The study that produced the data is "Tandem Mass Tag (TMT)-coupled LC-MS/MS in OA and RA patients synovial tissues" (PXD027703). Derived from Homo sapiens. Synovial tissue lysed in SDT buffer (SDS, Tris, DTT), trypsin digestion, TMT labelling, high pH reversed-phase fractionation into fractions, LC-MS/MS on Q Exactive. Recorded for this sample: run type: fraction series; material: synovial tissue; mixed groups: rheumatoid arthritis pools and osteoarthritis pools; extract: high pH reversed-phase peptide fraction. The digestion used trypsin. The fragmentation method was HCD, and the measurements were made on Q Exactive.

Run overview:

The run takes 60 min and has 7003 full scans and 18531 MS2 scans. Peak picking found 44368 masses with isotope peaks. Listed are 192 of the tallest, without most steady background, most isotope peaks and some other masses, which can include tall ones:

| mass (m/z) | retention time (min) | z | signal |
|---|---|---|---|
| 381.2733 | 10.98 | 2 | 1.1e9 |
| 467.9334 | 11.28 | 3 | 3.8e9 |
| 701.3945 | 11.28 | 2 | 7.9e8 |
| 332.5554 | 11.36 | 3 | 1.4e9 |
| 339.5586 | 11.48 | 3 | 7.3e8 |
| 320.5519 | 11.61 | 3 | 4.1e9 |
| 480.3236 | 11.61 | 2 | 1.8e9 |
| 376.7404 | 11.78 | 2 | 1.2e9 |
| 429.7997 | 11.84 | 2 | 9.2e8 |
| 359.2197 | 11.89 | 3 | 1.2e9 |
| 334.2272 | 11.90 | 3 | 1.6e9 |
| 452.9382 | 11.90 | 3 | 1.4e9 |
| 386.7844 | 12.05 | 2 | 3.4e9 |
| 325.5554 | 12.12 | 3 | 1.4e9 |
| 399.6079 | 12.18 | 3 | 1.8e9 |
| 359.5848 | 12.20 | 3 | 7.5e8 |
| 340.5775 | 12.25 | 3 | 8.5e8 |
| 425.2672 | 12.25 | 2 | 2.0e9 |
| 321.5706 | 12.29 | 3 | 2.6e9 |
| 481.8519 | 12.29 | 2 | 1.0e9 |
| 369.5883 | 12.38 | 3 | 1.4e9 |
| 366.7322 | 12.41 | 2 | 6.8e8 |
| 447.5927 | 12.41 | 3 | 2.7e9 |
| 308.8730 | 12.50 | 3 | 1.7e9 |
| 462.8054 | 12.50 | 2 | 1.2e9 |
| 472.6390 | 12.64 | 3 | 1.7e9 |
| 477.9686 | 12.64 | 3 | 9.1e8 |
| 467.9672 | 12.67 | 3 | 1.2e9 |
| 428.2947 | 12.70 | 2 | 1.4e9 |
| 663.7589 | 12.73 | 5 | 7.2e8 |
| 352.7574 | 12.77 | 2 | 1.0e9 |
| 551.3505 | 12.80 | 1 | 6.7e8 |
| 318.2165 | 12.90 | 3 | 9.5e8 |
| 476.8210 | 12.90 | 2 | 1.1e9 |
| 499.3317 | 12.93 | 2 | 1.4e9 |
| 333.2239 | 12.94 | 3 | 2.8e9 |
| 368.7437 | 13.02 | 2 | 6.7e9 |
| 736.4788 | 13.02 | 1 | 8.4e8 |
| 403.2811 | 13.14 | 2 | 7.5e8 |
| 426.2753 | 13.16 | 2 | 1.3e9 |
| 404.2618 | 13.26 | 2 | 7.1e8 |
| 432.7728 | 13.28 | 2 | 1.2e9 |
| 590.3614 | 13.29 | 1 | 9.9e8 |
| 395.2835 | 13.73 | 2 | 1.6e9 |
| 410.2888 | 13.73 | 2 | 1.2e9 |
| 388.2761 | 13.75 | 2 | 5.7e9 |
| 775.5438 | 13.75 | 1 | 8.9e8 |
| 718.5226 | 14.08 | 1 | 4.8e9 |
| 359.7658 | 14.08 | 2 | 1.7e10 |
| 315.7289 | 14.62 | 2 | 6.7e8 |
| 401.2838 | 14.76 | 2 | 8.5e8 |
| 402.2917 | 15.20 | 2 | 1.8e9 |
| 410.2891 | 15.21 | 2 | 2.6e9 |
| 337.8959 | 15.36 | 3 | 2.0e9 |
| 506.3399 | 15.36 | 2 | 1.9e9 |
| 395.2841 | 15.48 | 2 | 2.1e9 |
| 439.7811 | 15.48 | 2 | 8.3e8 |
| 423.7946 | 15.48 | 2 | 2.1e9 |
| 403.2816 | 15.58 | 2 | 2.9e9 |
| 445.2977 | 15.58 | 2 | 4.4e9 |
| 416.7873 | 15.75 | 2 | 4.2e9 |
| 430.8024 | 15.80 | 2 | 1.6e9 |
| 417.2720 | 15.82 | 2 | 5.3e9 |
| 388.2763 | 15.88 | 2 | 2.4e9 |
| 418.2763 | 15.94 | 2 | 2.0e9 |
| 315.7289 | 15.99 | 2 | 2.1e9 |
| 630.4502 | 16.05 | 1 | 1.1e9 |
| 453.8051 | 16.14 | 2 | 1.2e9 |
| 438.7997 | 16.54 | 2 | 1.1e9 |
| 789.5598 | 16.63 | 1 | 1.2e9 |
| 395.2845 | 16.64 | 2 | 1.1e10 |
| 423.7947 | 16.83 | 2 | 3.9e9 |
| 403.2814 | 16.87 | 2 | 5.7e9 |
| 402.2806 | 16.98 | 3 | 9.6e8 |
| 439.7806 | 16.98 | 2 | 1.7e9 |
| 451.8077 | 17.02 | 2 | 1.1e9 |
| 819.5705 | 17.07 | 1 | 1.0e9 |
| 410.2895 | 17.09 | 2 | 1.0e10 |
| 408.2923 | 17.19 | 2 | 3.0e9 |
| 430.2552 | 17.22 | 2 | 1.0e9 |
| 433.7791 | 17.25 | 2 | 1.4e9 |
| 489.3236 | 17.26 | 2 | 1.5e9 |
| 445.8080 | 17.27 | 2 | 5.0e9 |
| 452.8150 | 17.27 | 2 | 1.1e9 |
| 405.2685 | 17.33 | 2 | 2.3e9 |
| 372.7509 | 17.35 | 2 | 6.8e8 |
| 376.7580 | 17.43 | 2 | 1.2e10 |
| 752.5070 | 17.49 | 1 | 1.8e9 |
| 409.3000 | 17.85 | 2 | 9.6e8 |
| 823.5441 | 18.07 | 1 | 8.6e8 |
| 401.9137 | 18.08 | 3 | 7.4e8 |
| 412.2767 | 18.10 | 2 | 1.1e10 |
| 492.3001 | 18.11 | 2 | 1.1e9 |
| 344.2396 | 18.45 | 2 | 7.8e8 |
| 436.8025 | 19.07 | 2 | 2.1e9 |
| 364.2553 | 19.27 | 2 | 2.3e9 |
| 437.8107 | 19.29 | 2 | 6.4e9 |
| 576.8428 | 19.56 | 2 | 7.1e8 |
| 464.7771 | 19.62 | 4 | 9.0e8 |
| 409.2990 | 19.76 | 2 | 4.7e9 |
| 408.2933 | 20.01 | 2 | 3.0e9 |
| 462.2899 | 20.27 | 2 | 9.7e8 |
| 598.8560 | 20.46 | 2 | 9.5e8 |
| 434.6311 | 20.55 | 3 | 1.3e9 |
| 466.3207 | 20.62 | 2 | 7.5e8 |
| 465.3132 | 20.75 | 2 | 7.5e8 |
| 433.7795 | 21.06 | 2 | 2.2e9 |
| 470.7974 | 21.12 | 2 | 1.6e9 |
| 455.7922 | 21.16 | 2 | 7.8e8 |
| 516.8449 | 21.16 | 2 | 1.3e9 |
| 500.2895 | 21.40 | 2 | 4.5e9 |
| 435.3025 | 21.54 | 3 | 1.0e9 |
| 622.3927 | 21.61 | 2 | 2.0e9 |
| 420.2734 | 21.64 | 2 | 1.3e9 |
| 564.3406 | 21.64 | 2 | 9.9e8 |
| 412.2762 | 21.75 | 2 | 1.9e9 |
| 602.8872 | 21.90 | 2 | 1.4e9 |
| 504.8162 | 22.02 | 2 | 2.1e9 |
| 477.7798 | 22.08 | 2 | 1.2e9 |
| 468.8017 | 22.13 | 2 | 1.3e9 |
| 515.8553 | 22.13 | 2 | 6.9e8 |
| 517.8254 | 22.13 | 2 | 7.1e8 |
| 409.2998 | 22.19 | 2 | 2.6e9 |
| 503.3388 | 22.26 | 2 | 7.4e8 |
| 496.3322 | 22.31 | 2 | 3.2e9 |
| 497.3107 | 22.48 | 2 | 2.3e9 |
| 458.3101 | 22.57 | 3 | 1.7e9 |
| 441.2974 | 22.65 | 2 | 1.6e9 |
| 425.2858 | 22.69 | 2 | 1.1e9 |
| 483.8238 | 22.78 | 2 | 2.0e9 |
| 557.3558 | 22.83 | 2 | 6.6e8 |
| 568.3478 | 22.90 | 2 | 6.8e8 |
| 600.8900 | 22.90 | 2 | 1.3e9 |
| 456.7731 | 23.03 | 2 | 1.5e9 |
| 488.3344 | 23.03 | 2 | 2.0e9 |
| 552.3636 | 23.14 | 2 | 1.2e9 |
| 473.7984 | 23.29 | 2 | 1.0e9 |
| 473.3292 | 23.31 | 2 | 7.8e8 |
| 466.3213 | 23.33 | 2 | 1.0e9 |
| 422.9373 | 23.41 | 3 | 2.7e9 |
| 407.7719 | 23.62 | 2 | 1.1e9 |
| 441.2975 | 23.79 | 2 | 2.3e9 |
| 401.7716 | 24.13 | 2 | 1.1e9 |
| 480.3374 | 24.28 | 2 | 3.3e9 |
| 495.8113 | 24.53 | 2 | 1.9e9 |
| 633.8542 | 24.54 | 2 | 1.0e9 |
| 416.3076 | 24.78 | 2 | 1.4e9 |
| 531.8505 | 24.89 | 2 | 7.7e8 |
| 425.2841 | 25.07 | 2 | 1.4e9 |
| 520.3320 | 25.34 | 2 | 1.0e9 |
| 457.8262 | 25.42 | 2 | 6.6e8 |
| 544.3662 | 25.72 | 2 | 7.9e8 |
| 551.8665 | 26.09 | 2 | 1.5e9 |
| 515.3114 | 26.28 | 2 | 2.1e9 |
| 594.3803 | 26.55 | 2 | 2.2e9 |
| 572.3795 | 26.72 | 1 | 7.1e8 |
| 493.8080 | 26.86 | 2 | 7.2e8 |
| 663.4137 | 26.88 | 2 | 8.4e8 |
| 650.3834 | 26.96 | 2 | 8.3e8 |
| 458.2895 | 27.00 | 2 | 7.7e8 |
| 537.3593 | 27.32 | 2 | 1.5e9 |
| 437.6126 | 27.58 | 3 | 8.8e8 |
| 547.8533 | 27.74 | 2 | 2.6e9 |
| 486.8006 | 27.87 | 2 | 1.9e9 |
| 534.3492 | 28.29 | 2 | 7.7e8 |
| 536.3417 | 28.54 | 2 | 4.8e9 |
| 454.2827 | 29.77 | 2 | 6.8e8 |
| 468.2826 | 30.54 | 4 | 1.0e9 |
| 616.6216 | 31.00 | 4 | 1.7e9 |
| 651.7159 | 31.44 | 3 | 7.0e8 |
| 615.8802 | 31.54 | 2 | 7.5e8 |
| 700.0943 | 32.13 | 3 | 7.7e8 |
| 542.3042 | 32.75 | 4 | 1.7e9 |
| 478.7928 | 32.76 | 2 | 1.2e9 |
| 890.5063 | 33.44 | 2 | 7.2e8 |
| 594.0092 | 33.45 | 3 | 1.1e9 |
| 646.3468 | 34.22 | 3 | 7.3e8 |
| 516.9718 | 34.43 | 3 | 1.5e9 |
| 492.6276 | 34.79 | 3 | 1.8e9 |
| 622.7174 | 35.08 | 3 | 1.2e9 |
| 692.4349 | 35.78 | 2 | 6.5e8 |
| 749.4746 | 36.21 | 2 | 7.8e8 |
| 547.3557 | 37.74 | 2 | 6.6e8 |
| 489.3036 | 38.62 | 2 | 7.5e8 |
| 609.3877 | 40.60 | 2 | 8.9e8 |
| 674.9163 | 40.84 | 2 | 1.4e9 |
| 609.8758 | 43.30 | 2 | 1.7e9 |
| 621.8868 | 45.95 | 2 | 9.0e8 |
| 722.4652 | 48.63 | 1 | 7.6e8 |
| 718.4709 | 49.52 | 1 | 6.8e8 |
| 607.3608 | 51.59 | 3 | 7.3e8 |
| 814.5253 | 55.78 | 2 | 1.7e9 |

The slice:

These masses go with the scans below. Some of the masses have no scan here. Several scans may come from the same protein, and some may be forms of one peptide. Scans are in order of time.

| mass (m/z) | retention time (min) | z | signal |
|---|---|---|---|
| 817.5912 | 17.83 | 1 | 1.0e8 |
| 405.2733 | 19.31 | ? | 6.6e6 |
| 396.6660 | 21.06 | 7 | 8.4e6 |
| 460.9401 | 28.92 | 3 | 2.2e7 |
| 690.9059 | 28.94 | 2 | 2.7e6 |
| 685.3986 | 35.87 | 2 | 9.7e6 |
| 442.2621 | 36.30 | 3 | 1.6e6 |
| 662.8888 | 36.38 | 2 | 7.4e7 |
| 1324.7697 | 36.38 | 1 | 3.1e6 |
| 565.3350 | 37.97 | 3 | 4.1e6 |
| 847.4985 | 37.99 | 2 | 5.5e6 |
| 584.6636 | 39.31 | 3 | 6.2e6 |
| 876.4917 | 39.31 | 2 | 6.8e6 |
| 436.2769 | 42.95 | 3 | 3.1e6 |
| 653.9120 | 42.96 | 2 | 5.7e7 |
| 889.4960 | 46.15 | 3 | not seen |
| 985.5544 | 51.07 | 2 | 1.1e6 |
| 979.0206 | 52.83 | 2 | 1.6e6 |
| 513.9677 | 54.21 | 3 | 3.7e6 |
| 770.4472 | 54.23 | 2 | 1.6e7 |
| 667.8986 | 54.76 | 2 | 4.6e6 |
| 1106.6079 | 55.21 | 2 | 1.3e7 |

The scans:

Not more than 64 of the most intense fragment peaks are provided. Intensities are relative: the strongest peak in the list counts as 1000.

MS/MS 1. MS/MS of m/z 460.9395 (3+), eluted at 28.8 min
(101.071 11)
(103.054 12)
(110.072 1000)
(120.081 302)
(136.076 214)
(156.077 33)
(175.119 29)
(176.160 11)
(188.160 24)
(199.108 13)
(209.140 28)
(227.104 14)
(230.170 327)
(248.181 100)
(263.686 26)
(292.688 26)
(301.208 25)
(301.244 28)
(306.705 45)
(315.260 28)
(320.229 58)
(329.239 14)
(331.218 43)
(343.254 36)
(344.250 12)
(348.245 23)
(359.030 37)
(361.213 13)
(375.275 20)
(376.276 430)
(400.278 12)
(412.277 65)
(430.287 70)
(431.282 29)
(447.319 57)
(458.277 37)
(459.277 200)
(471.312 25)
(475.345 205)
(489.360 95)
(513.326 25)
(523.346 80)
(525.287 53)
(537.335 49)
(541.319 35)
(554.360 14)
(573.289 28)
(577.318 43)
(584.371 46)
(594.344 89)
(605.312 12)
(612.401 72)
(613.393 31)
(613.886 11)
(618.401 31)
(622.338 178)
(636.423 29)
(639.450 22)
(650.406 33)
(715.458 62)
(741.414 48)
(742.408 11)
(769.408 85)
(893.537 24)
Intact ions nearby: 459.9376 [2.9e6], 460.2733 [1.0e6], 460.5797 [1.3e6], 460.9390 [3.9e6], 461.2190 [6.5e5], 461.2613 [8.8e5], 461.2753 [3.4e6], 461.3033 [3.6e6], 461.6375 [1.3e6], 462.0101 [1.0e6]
Assigned peaks:
ion	m/z
Q immonium	101.071
H immonium	110.072
F immonium	120.081
Y immonium	136.076
whole tag	230.170
y3(2+)	306.705
b1	331.218
y1	376.276
a2	431.282
b2	459.277
y2	475.345
a3	594.344
b3-NH3	605.312
y3	612.401
b3	622.338
a4	741.414
b4	769.408
Suggested sequence: [+229.1629]-TQYFHVK[+229.1629] - firm
From: Myeloid cell nuclear differentiation antigen (MNDA, P41218)

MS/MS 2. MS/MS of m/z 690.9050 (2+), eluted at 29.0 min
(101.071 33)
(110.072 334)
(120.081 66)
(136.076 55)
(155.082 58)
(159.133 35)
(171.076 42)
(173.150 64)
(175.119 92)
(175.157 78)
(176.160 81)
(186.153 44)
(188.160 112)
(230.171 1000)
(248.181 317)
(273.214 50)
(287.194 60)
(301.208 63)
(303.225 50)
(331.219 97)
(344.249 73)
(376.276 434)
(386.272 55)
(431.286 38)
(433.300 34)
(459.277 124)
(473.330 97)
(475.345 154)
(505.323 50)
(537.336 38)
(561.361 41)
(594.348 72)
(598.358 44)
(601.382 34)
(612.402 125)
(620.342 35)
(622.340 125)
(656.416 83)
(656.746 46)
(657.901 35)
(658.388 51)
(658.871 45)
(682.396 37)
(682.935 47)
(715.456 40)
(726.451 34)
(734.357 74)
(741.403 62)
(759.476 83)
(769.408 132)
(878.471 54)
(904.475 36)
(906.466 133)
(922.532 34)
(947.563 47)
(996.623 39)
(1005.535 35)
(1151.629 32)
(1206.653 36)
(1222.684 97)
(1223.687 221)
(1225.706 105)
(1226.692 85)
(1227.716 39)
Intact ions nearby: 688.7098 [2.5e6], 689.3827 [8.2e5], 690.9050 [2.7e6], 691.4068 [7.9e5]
The same neutral mass as scan 1, at another charge and at about the same time. Shared peaks include scan 1's b1, b2, b3, b4, y1, y2 and y3.
Assigned peaks:
ion	m/z
Q immonium	101.071
H immonium	110.072
F immonium	120.081
Y immonium	136.076
whole tag	230.171
a1	303.225
b1	331.219
y1	376.276
a2	431.286
b2	459.277
y2	475.345
a3	594.348
y3	612.402
b3	622.340
parent-NH3(2+)	682.396
y4	759.476
b4	769.408
a5	878.471
b5	906.466
y5	922.532
b6	1005.535
Suggested sequence: [+229.1629]-TQYFHVK[+229.1629] - firm
From: Myeloid cell nuclear differentiation antigen (MNDA, P41218)

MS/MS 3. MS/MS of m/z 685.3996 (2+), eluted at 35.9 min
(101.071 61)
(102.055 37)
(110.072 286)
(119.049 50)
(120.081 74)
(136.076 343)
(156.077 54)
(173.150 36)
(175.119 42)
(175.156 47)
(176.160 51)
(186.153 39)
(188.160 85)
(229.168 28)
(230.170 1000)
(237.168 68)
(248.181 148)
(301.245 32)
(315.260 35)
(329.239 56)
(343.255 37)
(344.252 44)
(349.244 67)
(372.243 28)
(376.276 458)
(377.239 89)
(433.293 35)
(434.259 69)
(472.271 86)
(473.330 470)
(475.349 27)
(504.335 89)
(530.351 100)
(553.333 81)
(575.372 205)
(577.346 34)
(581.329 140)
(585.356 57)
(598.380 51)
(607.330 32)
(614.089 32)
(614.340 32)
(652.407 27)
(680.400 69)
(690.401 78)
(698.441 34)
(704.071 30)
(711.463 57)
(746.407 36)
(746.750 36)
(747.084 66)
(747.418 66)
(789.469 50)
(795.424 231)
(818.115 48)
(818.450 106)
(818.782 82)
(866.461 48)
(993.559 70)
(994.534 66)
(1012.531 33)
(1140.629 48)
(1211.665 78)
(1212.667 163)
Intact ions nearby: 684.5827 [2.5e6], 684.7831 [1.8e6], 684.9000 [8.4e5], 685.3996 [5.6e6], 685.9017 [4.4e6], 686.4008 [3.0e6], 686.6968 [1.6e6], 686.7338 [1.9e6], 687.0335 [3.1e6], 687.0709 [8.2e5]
Assigned peaks:
ion	m/z
Q immonium	101.071
F immonium	120.081
whole tag	230.170
a1	349.244
y1	376.276
b1	377.239
b2	434.259
y2	504.335
a3	553.333
y3	575.372
b3	581.329
a4	652.407
b4	680.400
y4	690.401
y5	789.469
b5	795.424
b6	866.461
y7	993.559
Suggested sequence: [+229.1629]-FGFVDAQK[+229.1629] - firm
From: Pre-mRNA-processing-splicing factor 8 (PRPF8, Q6P2Q9)

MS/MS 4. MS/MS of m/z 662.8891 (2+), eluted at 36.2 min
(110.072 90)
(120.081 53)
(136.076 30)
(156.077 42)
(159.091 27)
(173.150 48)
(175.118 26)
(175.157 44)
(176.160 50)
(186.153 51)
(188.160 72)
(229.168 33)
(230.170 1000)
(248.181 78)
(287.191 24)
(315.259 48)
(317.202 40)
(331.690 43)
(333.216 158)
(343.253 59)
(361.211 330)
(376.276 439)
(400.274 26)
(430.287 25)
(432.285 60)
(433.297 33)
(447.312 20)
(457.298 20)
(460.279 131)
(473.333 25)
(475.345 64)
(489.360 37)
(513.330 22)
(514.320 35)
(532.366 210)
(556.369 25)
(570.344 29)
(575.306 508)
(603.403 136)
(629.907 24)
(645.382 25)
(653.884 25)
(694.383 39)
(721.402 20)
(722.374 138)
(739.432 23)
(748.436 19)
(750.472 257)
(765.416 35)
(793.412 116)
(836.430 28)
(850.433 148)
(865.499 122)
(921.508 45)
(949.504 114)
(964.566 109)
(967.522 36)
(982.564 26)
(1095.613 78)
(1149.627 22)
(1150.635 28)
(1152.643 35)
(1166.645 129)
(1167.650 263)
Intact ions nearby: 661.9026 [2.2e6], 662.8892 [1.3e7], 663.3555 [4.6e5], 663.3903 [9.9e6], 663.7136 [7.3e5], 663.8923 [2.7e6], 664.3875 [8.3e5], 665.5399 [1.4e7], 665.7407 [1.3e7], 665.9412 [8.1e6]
Assigned peaks:
ion	m/z
F immonium	120.081
whole tag	230.170
a1	333.216
b1	361.211
y1	376.276
a2	432.285
b2	460.279
y2	475.345
y3	532.366
b3	575.306
y4	603.403
parent-H2O(2+)	653.884
a4	694.383
b4	722.374
y5	750.472
a5	765.416
b5	793.412
b6	850.433
y6	865.499
a7	921.508
b7	949.504
y7	964.566
Suggested sequence: [+229.1629]-MVDFAGVK[+229.1629] - firm
From: Catechol O-methyltransferase (COMT, P21964)

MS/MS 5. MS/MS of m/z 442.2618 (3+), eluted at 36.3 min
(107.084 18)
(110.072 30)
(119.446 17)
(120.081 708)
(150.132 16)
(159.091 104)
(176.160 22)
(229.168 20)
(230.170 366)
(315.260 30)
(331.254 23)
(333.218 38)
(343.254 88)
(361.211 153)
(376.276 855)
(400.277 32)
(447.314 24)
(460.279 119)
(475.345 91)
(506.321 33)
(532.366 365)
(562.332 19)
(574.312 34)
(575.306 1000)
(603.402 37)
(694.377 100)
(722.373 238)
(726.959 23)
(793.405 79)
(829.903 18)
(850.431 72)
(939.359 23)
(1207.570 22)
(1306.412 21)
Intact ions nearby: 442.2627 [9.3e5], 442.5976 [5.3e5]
The same neutral mass as scan 4, at another charge and at about the same time. Recurring here: that scan's b3, b4, b5, b6, y1, y2, y3 and y4.
Assigned peaks:
ion	m/z
F immonium	120.081
whole tag	230.170
a1	333.218
b1	361.211
y1	376.276
b2	460.279
y2	475.345
y3	532.366
b3	575.306
y4	603.402
a4	694.377
b4	722.373
b5	793.405
b6	850.431
Suggested sequence: [+229.1629]-MVDFAGVK[+229.1629] - firm
From: Catechol O-methyltransferase (COMT, P21964)

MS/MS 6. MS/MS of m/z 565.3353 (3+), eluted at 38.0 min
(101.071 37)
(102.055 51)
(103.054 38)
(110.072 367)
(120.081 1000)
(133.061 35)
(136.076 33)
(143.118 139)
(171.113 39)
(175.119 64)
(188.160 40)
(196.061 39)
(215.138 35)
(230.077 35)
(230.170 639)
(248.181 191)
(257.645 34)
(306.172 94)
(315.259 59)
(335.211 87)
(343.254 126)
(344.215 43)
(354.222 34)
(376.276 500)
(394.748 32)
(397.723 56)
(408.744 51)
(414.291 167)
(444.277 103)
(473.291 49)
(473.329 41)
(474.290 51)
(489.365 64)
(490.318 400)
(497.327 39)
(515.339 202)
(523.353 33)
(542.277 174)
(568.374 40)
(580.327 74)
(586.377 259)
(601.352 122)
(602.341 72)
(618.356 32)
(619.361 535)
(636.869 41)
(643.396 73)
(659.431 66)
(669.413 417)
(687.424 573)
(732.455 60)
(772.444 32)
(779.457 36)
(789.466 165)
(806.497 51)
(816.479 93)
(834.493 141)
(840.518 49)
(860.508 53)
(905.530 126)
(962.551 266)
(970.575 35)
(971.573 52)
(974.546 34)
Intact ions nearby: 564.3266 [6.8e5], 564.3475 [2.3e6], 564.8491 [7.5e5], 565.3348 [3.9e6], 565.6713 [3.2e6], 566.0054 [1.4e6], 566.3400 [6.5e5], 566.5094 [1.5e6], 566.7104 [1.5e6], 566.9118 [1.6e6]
Assigned peaks:
ion	m/z
E immonium	102.055
F immonium	120.081
internal GI-CO	143.118
internal GI	171.113
whole tag	230.170
a1	315.259
b1	343.254
y1	376.276
b2	414.291
y2-NH3	473.291
y2	490.318
b3-H2O	497.327
b3	515.339
b4	586.377
y3-H2O	601.352
y3-NH3	602.341
y3	619.361
a5	659.431
b5-H2O	669.413
b5	687.424
y5-NH3	772.444
y5	789.466
a6	806.497
b6-H2O	816.479
b6	834.493
y6	860.508
b7	905.530
b8	962.551
Suggested sequence: [+229.1629]-LATATFAGIENK[+229.1629] - firm
From: Electrogenic aspartate/glutamate antiporter SLC25A12, mitochondrial (SLC25A12, O75746)

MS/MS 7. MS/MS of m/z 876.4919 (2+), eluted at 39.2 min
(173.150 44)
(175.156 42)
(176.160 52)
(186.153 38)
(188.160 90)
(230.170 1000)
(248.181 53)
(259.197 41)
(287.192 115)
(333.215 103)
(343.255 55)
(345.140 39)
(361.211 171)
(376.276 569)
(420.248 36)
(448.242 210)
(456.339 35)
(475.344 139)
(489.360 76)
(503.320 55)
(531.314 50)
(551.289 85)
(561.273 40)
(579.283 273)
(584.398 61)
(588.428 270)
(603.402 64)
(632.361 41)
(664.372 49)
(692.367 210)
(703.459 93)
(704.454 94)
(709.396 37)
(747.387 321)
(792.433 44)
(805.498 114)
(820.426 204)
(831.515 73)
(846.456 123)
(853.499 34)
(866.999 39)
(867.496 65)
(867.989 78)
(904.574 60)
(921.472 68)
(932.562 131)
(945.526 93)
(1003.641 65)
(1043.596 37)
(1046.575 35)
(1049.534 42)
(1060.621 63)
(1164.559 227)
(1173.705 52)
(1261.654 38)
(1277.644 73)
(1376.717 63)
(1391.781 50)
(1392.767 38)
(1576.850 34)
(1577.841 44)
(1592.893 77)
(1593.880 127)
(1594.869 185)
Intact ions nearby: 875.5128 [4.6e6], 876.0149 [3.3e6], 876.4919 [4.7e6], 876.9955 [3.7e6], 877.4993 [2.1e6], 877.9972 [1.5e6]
Assigned peaks:
ion	m/z
whole tag	230.170
a1	333.215
internal TQD	345.140
b1	361.211
y1	376.276
a2	420.248
b2	448.242
y2	475.344
a3	551.289
b3-H2O	561.273
b3	579.283
y3	588.428
a4	664.372
b4	692.367
y4	703.459
a5	792.433
b5	820.426
y5	831.515
parent-H2O(2+)	867.496
b6	921.472
y6	932.562
y7-NH3	1043.596
b7	1049.534
y7	1060.621
b8	1164.559
y8	1173.705
b9	1277.644
b10	1376.717
y10	1391.781
Suggested sequence: [+229.1629]-MSMLQTQDLVK[+229.1629] - firm
From: Delta(3,5)-Delta(2,4)-dienoyl-CoA isomerase, mitochondrial (ECH1, Q13011)

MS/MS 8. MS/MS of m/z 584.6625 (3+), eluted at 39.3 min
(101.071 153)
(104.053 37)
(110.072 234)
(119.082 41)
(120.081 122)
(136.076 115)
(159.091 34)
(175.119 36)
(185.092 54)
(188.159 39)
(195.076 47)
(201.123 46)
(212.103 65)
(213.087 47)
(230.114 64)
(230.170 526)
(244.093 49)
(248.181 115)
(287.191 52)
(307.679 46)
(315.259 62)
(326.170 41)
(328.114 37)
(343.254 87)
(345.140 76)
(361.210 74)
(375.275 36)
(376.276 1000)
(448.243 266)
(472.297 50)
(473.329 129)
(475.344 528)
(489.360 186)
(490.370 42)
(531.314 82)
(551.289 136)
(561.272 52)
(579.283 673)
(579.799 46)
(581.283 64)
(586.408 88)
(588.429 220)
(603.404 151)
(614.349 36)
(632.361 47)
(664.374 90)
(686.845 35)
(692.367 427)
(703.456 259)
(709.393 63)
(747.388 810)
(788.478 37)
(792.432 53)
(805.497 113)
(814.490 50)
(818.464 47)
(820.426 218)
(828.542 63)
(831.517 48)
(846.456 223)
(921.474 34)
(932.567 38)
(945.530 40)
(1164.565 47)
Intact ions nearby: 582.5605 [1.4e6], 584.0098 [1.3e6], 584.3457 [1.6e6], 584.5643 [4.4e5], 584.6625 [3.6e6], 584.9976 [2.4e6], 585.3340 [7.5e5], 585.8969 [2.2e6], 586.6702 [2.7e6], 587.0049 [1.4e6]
Same neutral mass as scan 7, in a different charge state and at about the same time. Recurring here: scan 7's b6, b8, y1, y2, y3, y4, y5 and y6.
Assigned peaks:
ion	m/z
Q immonium	101.071
M immonium	104.053
internal QT-H2O	212.103
internal QT	230.114
whole tag	230.170
internal QD	244.093
internal TQD	345.140
b1	361.210
y1	376.276
b2	448.243
y2	475.344
a3	551.289
b3-H2O	561.272
b3	579.283
y3	588.429
a4	664.374
b4	692.367
y4	703.456
a5	792.432
y5-NH3	814.490
b5	820.426
y5	831.517
b6	921.474
y6	932.567
b8	1164.565
Suggested sequence: [+229.1629]-MSMLQTQDLVK[+229.1629] - firm
From: Delta(3,5)-Delta(2,4)-dienoyl-CoA isomerase, mitochondrial (ECH1, Q13011)

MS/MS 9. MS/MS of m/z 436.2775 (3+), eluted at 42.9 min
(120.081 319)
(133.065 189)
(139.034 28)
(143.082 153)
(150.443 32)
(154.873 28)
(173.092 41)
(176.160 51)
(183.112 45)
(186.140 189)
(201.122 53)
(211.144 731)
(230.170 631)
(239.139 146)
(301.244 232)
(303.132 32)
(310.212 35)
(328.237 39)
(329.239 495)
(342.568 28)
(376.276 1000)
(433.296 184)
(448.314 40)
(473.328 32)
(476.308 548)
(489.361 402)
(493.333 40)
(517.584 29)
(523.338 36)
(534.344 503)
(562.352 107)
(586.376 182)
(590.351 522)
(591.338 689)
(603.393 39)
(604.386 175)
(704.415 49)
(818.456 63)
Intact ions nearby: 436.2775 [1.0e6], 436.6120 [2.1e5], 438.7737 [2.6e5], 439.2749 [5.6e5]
Assigned peaks:
ion	m/z
F immonium	120.081
whole tag	230.170
a1	301.244
b1	329.239
y1	376.276
a2	448.314
b2	476.308
y2	489.361
y3-NH3	586.376
b3	591.338
y3	603.393
b4	704.415
b5	818.456
Suggested sequence: [+229.1629]-VFDINLK[+229.1629] - fair; or [+229.1629]-VFNIDLK[+229.1629] - speculative
From: Myeloid cell nuclear differentiation antigen (MNDA, P41218), if the peptide is right

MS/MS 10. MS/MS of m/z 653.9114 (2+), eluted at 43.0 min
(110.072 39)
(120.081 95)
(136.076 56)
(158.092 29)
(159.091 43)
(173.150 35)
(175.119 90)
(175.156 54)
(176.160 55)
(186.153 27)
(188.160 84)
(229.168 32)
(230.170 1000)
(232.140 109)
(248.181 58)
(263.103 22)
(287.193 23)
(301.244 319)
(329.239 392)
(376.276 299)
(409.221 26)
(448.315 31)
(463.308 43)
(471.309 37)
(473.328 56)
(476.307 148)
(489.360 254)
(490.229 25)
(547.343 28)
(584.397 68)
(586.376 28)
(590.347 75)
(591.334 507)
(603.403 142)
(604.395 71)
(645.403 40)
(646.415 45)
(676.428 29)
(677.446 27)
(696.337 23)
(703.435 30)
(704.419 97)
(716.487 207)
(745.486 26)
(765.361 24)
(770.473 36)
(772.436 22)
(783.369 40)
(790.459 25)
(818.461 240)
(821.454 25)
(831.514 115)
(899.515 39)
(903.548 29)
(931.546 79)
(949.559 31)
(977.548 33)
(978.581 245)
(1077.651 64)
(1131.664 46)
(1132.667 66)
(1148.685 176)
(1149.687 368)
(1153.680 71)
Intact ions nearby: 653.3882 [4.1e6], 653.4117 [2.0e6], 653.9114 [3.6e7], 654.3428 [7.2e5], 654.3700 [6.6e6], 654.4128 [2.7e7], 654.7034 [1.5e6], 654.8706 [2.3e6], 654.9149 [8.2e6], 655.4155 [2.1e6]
Assigned peaks:
ion	m/z
F immonium	120.081
whole tag	230.170
internal FD	263.103
a1	301.244
b1	329.239
y1	376.276
a2	448.315
b2	476.307
y2	489.360
internal FDIN	490.229
y3-NH3	586.376
b3	591.334
y3	603.403
parent-NH3(2+)	645.403
a4	676.428
b4	704.419
y4	716.487
b5	818.461
y5	831.514
a6	903.548
b6	931.546
y6	978.581
Suggested sequence: [+229.1629]-VFDINLK[+229.1629] - firm
From: Myeloid cell nuclear differentiation antigen (MNDA, P41218)
Likely co-fragmented peptide: [+229.1629]-VFAVVITDGR (2+, m/z 653.39): y1 175.119, y2 232.140, b3 547.343, b4 646.415, b5 745.486, y9 977.548, b9 1131.664

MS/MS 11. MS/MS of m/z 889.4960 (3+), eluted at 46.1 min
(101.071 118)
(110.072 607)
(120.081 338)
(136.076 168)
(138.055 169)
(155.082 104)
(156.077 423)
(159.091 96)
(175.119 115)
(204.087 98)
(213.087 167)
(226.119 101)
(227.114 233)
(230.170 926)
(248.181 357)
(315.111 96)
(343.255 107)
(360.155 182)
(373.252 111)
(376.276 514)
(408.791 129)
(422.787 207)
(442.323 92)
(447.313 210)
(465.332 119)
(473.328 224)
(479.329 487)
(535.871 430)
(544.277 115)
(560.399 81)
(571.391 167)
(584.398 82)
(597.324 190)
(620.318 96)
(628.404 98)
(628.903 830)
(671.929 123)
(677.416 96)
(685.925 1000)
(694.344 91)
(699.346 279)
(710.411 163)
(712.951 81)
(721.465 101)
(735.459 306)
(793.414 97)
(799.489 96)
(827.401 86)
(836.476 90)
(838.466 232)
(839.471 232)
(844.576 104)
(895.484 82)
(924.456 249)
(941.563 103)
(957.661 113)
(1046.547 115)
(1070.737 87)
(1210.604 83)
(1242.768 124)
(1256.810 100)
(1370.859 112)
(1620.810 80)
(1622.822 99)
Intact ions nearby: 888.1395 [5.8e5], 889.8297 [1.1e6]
Assigned peaks:
ion	m/z
H immonium	110.072
F immonium	120.081
internal PG	155.082
y1	156.077
internal PD	213.087
internal PGA	226.119
y2	227.114
whole tag	230.170
internal C[+57.0215]PG	315.111
internal PDF	360.155
b3(2+)	373.252
b4(2+)	422.787
b5(2+)	479.329
b6(2+)	535.871
internal PDFLA	544.277
b7(2+)	571.391
b8(2+)	628.903
b9-NH3(2+)	677.416
b9(2+)	685.925
y6	699.346
b10(2+)	735.459
y8	827.401
y9	924.456
b6	1070.737
b8	1256.810
Suggested sequence: [+229.1629]-K[+229.1629]GTVLLADNVIC[+57.0215]PGAPDFLAH - firm
From: Catechol O-methyltransferase (COMT, P21964)

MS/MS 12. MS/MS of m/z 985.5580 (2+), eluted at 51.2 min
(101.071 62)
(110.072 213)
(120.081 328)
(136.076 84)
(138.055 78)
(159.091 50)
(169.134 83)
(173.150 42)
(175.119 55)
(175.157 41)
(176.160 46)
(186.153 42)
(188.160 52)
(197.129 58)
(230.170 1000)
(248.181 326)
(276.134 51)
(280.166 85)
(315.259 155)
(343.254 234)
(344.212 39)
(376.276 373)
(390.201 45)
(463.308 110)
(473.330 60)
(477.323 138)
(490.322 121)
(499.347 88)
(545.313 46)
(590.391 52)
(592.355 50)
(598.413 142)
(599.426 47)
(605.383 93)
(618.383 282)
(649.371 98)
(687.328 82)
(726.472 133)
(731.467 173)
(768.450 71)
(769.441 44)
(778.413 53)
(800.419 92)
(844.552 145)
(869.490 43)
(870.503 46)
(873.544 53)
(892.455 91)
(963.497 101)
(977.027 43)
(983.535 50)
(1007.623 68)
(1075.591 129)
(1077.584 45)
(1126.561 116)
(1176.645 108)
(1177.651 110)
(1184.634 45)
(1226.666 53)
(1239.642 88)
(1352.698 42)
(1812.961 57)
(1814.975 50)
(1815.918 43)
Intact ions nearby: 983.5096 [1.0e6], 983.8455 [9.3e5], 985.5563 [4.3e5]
Assigned peaks:
ion	m/z
Q immonium	101.071
F immonium	120.081
Y immonium	136.076
whole tag	230.170
a1	315.259
b1	343.254
y1	376.276
y2	463.308
b2	490.322
a3	590.391
y3	592.355
b3	618.383
y4	649.371
b4	731.467
y5	778.413
b5	844.552
y6	892.455
y7	963.497
b6	1007.623
y8	1126.561
y9	1239.642
Suggested sequence: [+229.1629]-IFQILYANEGESK[+229.1629] - firm
From: Rho-associated protein kinase 2 (ROCK2, O75116)

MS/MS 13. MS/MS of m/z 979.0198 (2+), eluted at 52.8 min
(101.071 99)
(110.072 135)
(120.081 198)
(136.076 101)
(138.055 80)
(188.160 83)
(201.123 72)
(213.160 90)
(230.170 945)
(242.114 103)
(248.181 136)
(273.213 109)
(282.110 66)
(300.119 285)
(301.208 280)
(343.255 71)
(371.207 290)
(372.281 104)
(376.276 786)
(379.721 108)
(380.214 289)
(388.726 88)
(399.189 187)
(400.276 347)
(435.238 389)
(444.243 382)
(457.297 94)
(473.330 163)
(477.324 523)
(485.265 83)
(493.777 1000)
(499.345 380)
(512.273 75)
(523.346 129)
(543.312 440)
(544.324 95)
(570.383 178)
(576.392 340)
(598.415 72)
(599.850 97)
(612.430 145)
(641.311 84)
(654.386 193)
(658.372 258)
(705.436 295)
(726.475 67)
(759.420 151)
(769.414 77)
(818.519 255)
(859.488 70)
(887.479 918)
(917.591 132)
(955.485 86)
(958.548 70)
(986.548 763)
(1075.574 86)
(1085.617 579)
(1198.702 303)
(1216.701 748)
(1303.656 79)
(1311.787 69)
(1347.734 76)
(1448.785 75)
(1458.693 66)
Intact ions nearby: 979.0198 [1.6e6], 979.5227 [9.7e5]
Assigned peaks:
ion	m/z
F immonium	120.081
whole tag	230.170
a1	273.213
b1	301.208
a2	372.281
y1	376.276
b2	400.276
b3	499.345
y2	523.346
b4	612.430
y3	654.386
y4	769.414
y5	955.485
b9	1303.656
y9	1458.693
Suggested sequence: [+229.1629]-AVVIC[+57.0215]TEWDMFK[+229.1629] - firm
From: UDP-glucose 6-dehydrogenase (UGDH, O60701)

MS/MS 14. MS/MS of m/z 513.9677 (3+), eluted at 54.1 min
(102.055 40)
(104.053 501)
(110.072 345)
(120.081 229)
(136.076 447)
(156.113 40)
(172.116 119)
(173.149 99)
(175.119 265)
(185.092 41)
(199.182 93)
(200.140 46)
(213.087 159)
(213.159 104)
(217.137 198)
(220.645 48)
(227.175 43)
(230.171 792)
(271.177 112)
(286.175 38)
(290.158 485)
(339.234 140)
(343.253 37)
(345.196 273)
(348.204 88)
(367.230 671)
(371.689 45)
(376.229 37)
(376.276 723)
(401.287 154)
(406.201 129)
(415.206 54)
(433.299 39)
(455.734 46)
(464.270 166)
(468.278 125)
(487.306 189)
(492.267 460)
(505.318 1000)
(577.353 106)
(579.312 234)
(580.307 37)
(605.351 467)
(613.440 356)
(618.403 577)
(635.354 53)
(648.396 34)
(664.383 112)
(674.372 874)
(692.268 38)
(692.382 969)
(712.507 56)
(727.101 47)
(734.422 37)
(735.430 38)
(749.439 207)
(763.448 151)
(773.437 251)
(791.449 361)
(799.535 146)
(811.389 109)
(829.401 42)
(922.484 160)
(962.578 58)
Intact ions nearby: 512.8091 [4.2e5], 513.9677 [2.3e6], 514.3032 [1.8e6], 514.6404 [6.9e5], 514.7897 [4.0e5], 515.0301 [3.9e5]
Assigned peaks:
ion	m/z
E immonium	102.055
M immonium	104.053
F immonium	120.081
whole tag	230.171
b1	345.196
y1	376.276
a2	464.270
y6(2+)	468.278
y2-H2O	487.306
b2	492.267
y2	505.318
a3	577.353
b3	605.351
y3	618.403
a4	664.383
b4-H2O	674.372
b4	692.382
y4	749.439
b5-H2O	773.437
b5	791.449
b6	922.484
Suggested sequence: [+229.1629]-DFLSVMLEK[+229.1629] - firm
From: Glutathione S-transferase kappa 1 (GSTK1, Q9Y2Q3)

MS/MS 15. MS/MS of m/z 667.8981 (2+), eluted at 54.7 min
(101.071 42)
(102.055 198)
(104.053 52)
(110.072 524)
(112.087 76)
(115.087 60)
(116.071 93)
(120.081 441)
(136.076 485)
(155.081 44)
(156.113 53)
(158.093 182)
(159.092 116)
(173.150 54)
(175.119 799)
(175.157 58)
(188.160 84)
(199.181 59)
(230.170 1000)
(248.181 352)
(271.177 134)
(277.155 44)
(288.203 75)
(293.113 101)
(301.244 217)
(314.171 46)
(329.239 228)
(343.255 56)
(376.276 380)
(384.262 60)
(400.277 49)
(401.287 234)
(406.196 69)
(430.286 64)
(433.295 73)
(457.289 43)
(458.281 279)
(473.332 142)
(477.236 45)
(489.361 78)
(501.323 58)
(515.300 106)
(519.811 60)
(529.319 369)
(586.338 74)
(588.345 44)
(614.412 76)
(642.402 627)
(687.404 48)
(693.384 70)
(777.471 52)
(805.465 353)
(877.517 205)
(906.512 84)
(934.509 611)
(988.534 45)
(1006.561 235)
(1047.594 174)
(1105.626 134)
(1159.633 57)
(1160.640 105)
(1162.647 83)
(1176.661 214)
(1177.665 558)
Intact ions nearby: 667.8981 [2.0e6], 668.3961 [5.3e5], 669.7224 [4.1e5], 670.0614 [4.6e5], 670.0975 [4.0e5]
Assigned peaks:
ion	m/z
E immonium	102.055
R-NH3 immonium	112.087
Y immonium	136.076
y1-NH3	158.093
y1	175.119
whole tag	230.170
y2-NH3	271.177
internal LY	277.155
y2	288.203
internal YE	293.113
a1	301.244
internal EAL	314.171
b1	329.239
y3-NH3	384.262
y3	401.287
internal LYE	406.196
a2	430.286
b2	458.281
internal EALY	477.236
a3	501.323
b3	529.319
a4	614.412
b4	642.402
a5	777.471
b5	805.465
y7	877.517
a6	906.512
b6	934.509
y8	1006.561
b7	1047.594
Suggested sequence: [+229.1629]-VEALYELLR - firm
From: Tumor necrosis factor alpha-induced protein 2 (TNFAIP2, Q03169)

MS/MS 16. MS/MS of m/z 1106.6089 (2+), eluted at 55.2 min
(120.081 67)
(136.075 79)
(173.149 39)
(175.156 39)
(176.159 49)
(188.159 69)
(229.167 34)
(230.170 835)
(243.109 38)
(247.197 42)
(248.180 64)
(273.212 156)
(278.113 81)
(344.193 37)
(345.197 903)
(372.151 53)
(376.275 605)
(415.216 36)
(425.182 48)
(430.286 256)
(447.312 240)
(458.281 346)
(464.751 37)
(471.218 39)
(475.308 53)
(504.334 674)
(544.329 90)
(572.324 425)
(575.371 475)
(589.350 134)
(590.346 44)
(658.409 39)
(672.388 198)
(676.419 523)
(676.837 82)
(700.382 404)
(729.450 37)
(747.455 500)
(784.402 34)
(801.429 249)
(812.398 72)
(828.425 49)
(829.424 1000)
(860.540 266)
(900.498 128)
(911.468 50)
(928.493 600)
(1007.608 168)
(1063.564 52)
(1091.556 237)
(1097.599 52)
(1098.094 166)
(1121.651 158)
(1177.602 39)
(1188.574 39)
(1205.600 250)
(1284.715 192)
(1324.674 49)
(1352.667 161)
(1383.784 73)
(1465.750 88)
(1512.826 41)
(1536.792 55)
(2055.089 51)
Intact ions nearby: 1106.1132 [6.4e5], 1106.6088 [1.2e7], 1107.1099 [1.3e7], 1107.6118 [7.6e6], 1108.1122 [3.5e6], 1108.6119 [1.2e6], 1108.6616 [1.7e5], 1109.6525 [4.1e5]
Assigned peaks:
ion	m/z
F immonium	120.081
Y immonium	136.075
whole tag	230.170
internal NQ	243.109
internal YN	278.113
b1	345.197
internal NQE	372.151
y1	376.275
internal YNF	425.182
a2	430.286
y2	447.312
b2	458.281
internal NQEV	471.218
y3	504.334
a3	544.329
b3	572.324
y4	575.371
y5-H2O	658.409
a4	672.388
y5	676.419
b4	700.382
y6-H2O	729.450
y6	747.455
a5	801.429
b5-NH3	812.398
b5	829.424
y7	860.540
a6	900.498
b6-NH3	911.468
b6	928.493
y8	1007.608
a7	1063.564
b7	1091.556
parent-H2O(2+)	1097.599
parent-NH3(2+)	1098.094
y9	1121.651
a8	1177.602
b8-NH3	1188.574
b8	1205.600
y10	1284.715
a9	1324.674
b9	1352.667
y11	1383.784
b10	1465.750
y12	1512.826
b11	1536.792
Suggested sequence: [+229.1629]-DINQEVYNFLATAGAK[+229.1629] - firm
From: Aconitate hydratase, mitochondrial (ACO2, Q99798)

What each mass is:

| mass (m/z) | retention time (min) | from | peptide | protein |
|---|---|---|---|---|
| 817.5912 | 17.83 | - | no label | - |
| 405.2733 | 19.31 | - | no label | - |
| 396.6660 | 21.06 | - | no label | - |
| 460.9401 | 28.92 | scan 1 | [+229.1629]-TQYFHVK[+229.1629] | MNDA |
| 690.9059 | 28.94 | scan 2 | [+229.1629]-TQYFHVK[+229.1629] | MNDA |
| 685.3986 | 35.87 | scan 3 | [+229.1629]-FGFVDAQK[+229.1629] | PRPF8 |
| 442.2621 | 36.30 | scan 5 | [+229.1629]-MVDFAGVK[+229.1629] | COMT |
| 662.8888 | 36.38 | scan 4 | [+229.1629]-MVDFAGVK[+229.1629] | COMT |
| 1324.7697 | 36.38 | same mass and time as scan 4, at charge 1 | [+229.1629]-MVDFAGVK[+229.1629] | COMT |
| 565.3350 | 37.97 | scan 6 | [+229.1629]-LATATFAGIENK[+229.1629] | SLC25A12 |
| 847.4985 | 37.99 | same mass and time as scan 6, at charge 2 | [+229.1629]-LATATFAGIENK[+229.1629] | SLC25A12 |
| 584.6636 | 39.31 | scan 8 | [+229.1629]-MSMLQTQDLVK[+229.1629] | ECH1 |
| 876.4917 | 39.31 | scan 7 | [+229.1629]-MSMLQTQDLVK[+229.1629] | ECH1 |
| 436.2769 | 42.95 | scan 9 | [+229.1629]-VFDINLK[+229.1629] (uncertain) | MNDA, if the peptide is right |
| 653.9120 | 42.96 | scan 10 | [+229.1629]-VFDINLK[+229.1629] | MNDA |
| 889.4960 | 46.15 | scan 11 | [+229.1629]-K[+229.1629]GTVLLADNVIC[+57.0215]PGAPDFLAH | COMT |
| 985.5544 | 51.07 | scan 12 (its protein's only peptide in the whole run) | [+229.1629]-IFQILYANEGESK[+229.1629] | ROCK2 (rests on one peptide) |
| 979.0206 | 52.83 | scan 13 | [+229.1629]-AVVIC[+57.0215]TEWDMFK[+229.1629] | UGDH |
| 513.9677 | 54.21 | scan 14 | [+229.1629]-DFLSVMLEK[+229.1629] | GSTK1 |
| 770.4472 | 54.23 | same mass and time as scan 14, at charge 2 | [+229.1629]-DFLSVMLEK[+229.1629] | GSTK1 |
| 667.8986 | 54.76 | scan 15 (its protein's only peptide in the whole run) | [+229.1629]-VEALYELLR | TNFAIP2 (rests on one peptide) |
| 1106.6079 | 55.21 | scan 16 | [+229.1629]-DINQEVYNFLATAGAK[+229.1629] | ACO2 |

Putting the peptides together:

- Scans 1, 2 and 10: 2 peptides of Myeloid cell nuclear differentiation antigen (MNDA, P41218). These scans cover residues 244-257 of its 407 residues. Scan 9 may belong here too.
- Scans 4, 5 and 11: 2 peptides of Catechol O-methyltransferase (COMT, P21964). These scans cover residues 152-159 and 212-232 of its 271 residues.